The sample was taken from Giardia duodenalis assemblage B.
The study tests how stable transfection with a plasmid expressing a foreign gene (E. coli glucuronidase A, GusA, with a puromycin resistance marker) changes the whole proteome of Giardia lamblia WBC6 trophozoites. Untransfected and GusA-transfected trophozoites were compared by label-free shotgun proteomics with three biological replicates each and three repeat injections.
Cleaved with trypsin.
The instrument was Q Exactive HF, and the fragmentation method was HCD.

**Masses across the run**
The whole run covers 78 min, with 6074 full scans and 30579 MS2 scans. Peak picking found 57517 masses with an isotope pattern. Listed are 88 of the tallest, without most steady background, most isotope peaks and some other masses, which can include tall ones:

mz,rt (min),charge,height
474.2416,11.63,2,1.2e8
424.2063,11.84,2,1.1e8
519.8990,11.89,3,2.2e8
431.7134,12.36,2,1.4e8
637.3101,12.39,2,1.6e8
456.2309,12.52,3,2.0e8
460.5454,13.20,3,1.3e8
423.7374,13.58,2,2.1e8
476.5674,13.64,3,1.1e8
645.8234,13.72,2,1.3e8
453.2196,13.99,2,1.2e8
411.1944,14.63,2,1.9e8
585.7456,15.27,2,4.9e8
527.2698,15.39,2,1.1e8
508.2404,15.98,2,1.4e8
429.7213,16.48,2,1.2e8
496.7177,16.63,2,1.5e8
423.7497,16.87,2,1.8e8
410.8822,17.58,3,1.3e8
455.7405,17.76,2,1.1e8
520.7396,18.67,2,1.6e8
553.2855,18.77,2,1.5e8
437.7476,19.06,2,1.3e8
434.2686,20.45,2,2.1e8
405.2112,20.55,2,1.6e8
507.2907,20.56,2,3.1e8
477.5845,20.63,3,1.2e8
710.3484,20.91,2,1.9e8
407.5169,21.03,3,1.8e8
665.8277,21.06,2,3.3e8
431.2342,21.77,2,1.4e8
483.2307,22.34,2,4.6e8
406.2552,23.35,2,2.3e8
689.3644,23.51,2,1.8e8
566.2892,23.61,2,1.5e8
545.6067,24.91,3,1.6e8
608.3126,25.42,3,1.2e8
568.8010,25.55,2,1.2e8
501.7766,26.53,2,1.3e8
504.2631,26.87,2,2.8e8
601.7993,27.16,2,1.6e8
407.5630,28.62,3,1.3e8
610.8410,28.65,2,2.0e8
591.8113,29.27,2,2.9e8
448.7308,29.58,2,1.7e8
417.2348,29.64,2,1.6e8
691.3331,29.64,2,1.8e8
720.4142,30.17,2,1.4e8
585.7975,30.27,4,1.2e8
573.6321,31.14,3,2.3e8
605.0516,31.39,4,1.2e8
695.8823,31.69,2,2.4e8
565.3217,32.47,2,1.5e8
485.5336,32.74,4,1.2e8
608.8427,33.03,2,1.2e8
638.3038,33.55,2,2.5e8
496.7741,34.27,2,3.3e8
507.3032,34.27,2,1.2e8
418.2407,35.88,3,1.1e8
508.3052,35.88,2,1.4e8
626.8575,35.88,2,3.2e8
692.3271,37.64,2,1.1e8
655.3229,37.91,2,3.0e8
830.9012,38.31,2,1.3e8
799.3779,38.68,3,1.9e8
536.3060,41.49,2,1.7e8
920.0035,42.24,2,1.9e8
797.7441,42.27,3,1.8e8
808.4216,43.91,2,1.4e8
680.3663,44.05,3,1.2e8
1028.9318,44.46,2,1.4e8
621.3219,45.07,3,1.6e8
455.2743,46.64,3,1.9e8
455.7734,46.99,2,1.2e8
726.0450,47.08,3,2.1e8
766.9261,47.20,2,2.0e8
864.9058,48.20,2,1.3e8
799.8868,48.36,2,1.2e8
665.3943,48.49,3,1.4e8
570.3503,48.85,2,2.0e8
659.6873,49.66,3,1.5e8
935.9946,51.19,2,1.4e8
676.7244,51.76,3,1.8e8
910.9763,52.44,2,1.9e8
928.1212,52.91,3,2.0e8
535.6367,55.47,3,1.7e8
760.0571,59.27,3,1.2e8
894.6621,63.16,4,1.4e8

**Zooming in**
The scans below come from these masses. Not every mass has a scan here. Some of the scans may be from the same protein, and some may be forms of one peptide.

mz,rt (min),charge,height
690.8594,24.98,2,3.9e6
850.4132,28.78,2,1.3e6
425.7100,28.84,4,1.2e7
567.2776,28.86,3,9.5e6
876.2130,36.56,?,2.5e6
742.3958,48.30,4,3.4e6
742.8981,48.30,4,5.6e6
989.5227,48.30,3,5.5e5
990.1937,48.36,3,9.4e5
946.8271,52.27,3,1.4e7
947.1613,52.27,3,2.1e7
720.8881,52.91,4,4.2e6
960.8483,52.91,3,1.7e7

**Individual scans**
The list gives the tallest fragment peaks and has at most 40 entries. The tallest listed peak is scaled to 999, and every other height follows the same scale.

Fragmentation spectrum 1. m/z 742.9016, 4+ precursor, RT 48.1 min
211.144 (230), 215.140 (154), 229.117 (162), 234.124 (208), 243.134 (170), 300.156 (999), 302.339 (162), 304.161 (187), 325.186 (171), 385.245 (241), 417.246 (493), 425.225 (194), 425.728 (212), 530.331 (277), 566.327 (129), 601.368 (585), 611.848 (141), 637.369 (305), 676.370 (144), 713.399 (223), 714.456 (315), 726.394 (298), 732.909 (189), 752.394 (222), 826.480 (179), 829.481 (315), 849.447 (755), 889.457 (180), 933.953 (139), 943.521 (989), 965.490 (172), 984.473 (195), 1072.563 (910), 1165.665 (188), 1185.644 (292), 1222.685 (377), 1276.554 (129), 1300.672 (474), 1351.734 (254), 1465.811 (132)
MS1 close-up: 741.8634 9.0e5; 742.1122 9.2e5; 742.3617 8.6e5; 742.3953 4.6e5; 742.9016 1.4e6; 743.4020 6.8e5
Best candidate: ISSRPGQVGTADGYILEGPELLFYQKK selected as M+2
Reliability: highly likely
Close rivals: none in contention
Ion assignments: 566.327: y4, 611.848: y10^2+, 676.370: y11^2+, 713.399: y5, 726.394: b7, 732.909: y12^2+, 826.480: y6, 1165.665: y9, 1222.685: y10, 1351.734: y11

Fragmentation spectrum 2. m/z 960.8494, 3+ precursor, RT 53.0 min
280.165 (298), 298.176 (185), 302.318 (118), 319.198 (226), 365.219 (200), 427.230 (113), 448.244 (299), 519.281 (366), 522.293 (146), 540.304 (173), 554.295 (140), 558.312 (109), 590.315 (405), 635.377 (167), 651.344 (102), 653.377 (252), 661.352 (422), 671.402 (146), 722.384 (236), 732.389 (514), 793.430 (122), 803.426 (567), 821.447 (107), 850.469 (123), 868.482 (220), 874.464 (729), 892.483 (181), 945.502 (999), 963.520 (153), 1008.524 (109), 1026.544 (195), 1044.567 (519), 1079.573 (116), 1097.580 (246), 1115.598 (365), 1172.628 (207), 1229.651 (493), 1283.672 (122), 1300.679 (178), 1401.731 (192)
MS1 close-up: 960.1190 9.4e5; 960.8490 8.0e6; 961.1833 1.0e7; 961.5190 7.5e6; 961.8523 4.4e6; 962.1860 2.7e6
Best candidate: ELLTTLGSASAAPAPVTAGGAVAAAAAAAETAK
Reliability: almost certain
Close rivals: none in contention
Ion assignments: 280.165: internal-PVT-H2O, 298.176: internal-PVT, 319.198: y3, 365.219: internal-PAPV, 448.244: y4, 519.281: y5, 540.304: b5-H2O, 558.312: b5, 590.315: y6, 661.352: y7, 671.402: b6, 732.389: y8, 803.426: y9, 868.482: b9-H2O, 874.464: y10, 945.502: y11, 1026.544: b11-H2O, 1044.567: b11, 1097.580: b12-H2O, 1115.598: b12, 1172.628: y14, 1229.651: y15, 1283.672: b14, 1300.679: y16, 1401.731: y17

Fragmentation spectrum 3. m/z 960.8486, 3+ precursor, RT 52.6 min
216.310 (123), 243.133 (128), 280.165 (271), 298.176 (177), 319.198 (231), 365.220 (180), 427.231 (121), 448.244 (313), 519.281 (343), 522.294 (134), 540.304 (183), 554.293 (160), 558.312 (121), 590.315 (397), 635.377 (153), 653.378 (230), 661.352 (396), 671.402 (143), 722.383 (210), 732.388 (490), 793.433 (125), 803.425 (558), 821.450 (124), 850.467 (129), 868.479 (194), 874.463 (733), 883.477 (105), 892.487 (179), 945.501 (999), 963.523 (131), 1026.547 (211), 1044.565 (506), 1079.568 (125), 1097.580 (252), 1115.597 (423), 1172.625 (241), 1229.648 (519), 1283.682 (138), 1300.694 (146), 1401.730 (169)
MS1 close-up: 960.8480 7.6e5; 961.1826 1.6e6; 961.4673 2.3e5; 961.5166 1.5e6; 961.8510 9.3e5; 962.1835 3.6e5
Same precursor as scan 2 and at about the same time. Shared peaks include scan 2's y8, y9, y10, y11, y14, y15, y16 and y17.
Best candidate: ELLTTLGSASAAPAPVTAGGAVAAAAAAAETAK
Reliability: almost certain
Close rivals: none in contention
Ion assignments: 243.133: b2, 280.165: internal-PVT-H2O, 298.176: internal-PVT, 319.198: y3, 365.220: internal-PAPV, 448.244: y4, 519.281: y5, 540.304: b5-H2O, 558.312: b5, 590.315: y6, 653.378: b6-H2O, 661.352: y7, 671.402: b6, 732.388: y8, 803.425: y9, 868.479: b9-H2O, 874.463: y10, 883.477: y21^2+, 945.501: y11, 1026.547: b11-H2O, 1044.565: b11, 1097.580: b12-H2O, 1115.597: b12, 1172.625: y14, 1229.648: y15, 1283.682: b14, 1300.694: y16, 1401.730: y17

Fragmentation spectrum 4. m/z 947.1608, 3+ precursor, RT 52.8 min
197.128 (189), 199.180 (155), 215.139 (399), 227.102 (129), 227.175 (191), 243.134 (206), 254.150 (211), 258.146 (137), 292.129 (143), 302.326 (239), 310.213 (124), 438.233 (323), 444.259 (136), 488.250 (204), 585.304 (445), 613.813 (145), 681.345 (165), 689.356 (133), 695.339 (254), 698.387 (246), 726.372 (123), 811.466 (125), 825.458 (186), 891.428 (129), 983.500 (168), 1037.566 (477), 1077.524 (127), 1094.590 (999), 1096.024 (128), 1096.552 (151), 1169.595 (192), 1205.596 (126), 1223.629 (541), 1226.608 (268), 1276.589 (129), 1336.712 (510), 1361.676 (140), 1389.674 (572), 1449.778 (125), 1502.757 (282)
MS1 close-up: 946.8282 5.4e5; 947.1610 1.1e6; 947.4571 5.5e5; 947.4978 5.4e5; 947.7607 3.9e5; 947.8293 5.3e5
Best candidate: ISSRPGQVGTADGYILEGPELLFYQK selected as M+1
Reliability: almost certain
Close rivals: none in contention
Ion assignments: 199.180: internal-IL-CO, 215.139: internal-LE-CO, 227.102: internal-PE, 227.175: internal-IL, 243.134: internal-LE, 258.146: y2-NH3, 292.129: internal-YQ, 438.233: y3, 444.259: b4, 585.304: y4, 613.813: b13^2+, 695.339: b14^2+, 698.387: y5, 811.466: y6, 825.458: b8, 1037.566: y8, 1094.590: y9, 1169.595: b12, 1223.629: y10, 1226.608: b13, 1336.712: y11, 1361.676: a14, 1389.674: b14, 1449.778: y12, 1502.757: b15

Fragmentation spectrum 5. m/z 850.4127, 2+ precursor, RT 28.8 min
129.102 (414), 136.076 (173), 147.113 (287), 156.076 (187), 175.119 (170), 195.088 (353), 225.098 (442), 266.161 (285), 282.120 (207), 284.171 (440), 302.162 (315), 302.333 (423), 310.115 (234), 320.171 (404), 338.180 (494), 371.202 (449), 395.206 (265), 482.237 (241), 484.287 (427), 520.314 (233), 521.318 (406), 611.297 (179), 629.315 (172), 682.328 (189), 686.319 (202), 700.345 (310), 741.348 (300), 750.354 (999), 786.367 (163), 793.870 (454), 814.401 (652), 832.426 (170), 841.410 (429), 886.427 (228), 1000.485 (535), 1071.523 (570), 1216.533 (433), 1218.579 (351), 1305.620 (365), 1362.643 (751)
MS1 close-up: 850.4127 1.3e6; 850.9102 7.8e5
Best candidate: LSHGSFAWGSADISHK
Reliability: almost certain
Close rivals: none in contention
Ion assignments: 129.102: y1-H2O, 147.113: y1, 195.088: internal-HG, 225.098: internal-SH, 266.161: y2-H2O, 282.120: internal-SHG, 284.171: y2, 320.171: b3-H2O, 338.180: b3, 371.202: y3, 395.206: b4, 482.237: b5, 484.287: y4, 611.297: b6-H2O, 629.315: b6, 682.328: b7-H2O, 700.345: b7, 741.348: y14-H2O^2+, 750.354: y14^2+, 793.870: y15^2+, 814.401: y8, 841.410: parent-H2O^2+, 886.427: b8, 1000.485: y9, 1071.523: y10, 1216.533: b12, 1218.579: y11, 1305.620: y12, 1362.643: y13

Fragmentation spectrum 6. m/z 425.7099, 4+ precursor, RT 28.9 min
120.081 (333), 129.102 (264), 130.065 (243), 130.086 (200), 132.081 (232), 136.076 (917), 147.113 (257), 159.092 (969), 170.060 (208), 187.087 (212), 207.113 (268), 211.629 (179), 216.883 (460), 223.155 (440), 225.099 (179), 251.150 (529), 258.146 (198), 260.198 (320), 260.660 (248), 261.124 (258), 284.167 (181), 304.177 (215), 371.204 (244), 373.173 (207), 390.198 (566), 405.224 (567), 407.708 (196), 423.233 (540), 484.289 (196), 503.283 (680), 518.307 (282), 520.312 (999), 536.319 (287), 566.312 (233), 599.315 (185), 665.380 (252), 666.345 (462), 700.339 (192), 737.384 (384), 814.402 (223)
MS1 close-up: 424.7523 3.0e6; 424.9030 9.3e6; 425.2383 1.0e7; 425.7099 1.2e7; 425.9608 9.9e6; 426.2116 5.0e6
Same neutral mass as scan 5, in a different charge state and at about the same time. Shared peaks include that scan's b7, y1, y2, y3, y4 and y8.
Best candidate: LSHGSFAWGSADISHK
Reliability: highly likely
Close rivals: none in contention
Ion assignments: 120.081: F immonium, 129.102: y1-H2O, 130.086: y1-NH3, 147.113: y1, 159.092: W immonium, 284.167: y2, 371.204: y3, 407.708: y8^2+, 484.289: y4, 599.315: y5, 700.339: b7, 814.402: y8
Looks chimeric with: HIATIAYLNEK (3+, m/z 424.90): 251.150: b2, 390.198: y3, 423.233: b4, 503.283: y4, 536.319: b5, 666.345: y5, 737.384: y6

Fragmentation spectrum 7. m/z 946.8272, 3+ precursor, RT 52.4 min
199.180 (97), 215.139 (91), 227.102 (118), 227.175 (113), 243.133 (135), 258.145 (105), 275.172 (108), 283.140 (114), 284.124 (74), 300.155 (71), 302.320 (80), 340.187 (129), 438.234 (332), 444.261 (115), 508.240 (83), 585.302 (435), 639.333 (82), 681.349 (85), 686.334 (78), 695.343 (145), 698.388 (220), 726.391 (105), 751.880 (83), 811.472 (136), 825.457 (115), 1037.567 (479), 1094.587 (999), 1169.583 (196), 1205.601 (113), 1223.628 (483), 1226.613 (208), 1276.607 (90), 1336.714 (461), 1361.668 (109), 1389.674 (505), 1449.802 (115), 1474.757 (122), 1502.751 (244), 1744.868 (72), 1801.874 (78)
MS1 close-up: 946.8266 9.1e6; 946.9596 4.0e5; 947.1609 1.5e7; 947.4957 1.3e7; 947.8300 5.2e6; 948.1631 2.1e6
Best candidate: ISSRPGQVGTADGYILEGPELLFYQK
Reliability: almost certain
Close rivals: none in contention
Ion assignments: 199.180: internal-IL-CO, 215.139: internal-LE-CO, 227.102: internal-PE, 227.175: internal-IL, 243.133: internal-LE, 258.145: y2-NH3, 275.172: y2, 283.140: internal-PGQ, 284.124: internal-EGP, 300.155: internal-LEG, 340.187: internal-PEL, 438.234: y3, 444.261: b4, 585.302: y4, 686.334: b14-H2O^2+, 695.343: b14^2+, 698.388: y5, 726.391: b7, 751.880: b15^2+, 811.472: y6, 825.457: b8, 1037.567: y8, 1094.587: y9, 1169.583: b12, 1223.628: y10, 1226.613: b13, 1336.714: y11, 1389.674: b14, 1449.802: y12, 1474.757: a15, 1502.751: b15

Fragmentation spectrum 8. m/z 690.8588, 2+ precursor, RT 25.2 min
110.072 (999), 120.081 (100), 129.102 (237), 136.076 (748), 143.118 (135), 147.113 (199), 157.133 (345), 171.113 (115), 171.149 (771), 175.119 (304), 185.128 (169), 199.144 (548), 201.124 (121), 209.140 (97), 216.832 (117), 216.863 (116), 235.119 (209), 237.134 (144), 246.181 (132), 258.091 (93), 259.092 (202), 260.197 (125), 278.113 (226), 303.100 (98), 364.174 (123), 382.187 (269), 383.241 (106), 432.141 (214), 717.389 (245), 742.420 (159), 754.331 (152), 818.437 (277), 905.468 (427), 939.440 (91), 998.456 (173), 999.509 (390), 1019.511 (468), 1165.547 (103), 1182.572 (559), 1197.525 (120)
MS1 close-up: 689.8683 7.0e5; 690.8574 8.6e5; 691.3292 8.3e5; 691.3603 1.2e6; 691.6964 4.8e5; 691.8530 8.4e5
Best candidate: VVYNSTSNELVR
Reliability: almost certain
Close rivals: none in contention
Ion assignments: 136.076: Y immonium, 171.149: a2, 175.119: y1, 199.144: b2, 278.113: internal-YN, 717.389: y6, 818.437: y7, 905.468: y8, 1019.511: y9, 1165.547: y10-NH3, 1182.572: y10

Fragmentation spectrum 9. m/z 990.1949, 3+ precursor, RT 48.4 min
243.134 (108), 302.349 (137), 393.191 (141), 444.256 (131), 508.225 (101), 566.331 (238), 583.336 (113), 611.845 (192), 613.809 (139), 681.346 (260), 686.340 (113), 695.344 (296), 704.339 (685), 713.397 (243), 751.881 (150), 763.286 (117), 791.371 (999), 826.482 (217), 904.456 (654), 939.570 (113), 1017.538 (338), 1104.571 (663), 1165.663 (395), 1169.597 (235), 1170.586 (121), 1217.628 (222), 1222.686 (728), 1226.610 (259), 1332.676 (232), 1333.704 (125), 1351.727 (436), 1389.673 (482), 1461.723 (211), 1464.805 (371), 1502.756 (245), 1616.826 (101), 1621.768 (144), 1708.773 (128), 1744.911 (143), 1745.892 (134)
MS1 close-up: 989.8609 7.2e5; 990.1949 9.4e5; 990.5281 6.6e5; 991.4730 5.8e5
Best candidate: ISSRPGQVGTADGYILEGPELLFYQKK selected as M+2
Reliability: highly likely
Close rivals: none in contention
Ion assignments: 243.134: internal-LE, 444.256: b4, 566.331: y4, 583.336: y9^2+, 611.845: y10^2+, 613.809: b13^2+, 686.340: b14-H2O^2+, 695.344: b14^2+, 713.397: y5, 751.881: b15^2+, 826.482: y6, 939.570: y7, 1165.663: y9, 1169.597: b12, 1222.686: y10, 1226.610: b13, 1333.704: y11-H2O, 1351.727: y11, 1389.673: b14, 1464.805: y12, 1502.756: b15

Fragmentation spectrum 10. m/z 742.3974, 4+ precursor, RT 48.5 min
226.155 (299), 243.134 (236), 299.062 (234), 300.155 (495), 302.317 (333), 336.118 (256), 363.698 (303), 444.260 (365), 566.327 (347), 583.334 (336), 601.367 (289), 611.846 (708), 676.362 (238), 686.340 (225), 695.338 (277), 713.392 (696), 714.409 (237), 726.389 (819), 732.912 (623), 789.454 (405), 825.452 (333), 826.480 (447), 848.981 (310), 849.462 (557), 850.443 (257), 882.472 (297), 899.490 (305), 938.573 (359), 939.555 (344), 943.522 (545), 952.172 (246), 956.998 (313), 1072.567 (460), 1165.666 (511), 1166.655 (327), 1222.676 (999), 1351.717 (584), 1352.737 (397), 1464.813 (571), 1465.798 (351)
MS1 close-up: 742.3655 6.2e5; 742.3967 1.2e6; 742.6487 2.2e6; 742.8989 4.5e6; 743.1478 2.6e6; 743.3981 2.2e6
Compared with scan 7, this peptide measures about 128.10 Da heavier. The peaks in common include scan 7's b4, b7, b8 and b14^2+. Shifted by that mass: scan 7's y3 to 566.327 (y4 here), y4 to 713.392 (y5 here), y5 to 826.480 (y6 here), y6 to 939.555 (y7 here), y8 to 1165.666 (y9 here).
Best candidate: ISSRPGQVGTADGYILEGPELLFYQKK
Reliability: almost certain
Close rivals: none in contention
Ion assignments: 243.134: internal-LE, 300.155: internal-LEG, 336.118: internal-DGY, 363.698: b7^2+, 444.260: b4, 566.327: y4, 583.334: y9^2+, 611.846: y10^2+, 676.362: y11^2+, 686.340: b14-H2O^2+, 695.338: b14^2+, 713.392: y5, 726.389: b7, 732.912: y12^2+, 789.454: y13^2+, 825.452: b8, 826.480: y6, 882.472: b9, 899.490: y15^2+, 939.555: y7, 956.998: y16^2+, 1165.666: y9, 1222.676: y10, 1351.717: y11, 1464.813: y12

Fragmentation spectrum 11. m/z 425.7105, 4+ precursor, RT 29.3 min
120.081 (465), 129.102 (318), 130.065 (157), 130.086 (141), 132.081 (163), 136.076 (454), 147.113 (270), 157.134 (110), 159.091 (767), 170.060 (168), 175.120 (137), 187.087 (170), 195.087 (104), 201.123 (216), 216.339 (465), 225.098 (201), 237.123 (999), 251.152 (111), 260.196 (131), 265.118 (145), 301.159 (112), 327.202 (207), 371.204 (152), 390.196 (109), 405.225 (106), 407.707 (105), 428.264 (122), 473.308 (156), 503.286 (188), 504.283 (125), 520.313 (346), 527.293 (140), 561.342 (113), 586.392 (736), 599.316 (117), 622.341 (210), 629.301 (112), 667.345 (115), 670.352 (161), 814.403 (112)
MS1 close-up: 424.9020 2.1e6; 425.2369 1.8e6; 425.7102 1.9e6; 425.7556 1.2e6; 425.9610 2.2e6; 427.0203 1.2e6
The same neutral mass as scan 5, in a different charge state. The peaks in common include that scan's b6, y1, y3 and y8.
Best candidate: LSHGSFAWGSADISHK
Reliability: highly likely
Close rivals: none in contention
Ion assignments: 120.081: F immonium, 129.102: y1-H2O, 130.086: y1-NH3, 147.113: y1, 159.091: W immonium, 201.123: b2, 371.204: y3, 407.707: y8^2+, 599.316: y5, 629.301: b6, 670.352: y6, 814.403: y8

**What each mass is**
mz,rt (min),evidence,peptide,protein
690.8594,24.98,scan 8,VVYNSTSNELVR,40S ribosomal protein S8 (A0A132NNS7)
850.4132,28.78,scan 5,LSHGSFAWGSADISHK,40S ribosomal protein S8 (A0A132NNS7)
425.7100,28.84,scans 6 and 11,LSHGSFAWGSADISHK,40S ribosomal protein S8 (A0A132NNS7)
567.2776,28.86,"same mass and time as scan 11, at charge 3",LSHGSFAWGSADISHK,40S ribosomal protein S8 (A0A132NNS7)
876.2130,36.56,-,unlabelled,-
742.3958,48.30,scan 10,ISSRPGQVGTADGYILEGPELLFYQKK,40S ribosomal protein S8 (A0A132NNS7)
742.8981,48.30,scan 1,ISSRPGQVGTADGYILEGPELLFYQKK selected as M+2,40S ribosomal protein S8 (A0A132NNS7)
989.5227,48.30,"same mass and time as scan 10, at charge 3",ISSRPGQVGTADGYILEGPELLFYQKK,40S ribosomal protein S8 (A0A132NNS7)
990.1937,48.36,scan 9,ISSRPGQVGTADGYILEGPELLFYQKK selected as M+2,40S ribosomal protein S8 (A0A132NNS7)
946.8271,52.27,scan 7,ISSRPGQVGTADGYILEGPELLFYQK,40S ribosomal protein S8 (A0A132NNS7)
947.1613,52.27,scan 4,ISSRPGQVGTADGYILEGPELLFYQK selected as M+1,40S ribosomal protein S8 (A0A132NNS7)
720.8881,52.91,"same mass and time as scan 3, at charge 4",ELLTTLGSASAAPAPVTAGGAVAAAAAAAETAK,-
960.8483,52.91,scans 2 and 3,ELLTTLGSASAAPAPVTAGGAVAAAAAAAETAK,-

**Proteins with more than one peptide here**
- Scans 1, 4, 5, 6, 7, 8, 9, 10 and 11: 4 peptides of 40S ribosomal protein S8 (QR46_4278, A0A132NNS7). These scans cover residues 69-84, 90-101 and 144-170 of its 173 residues.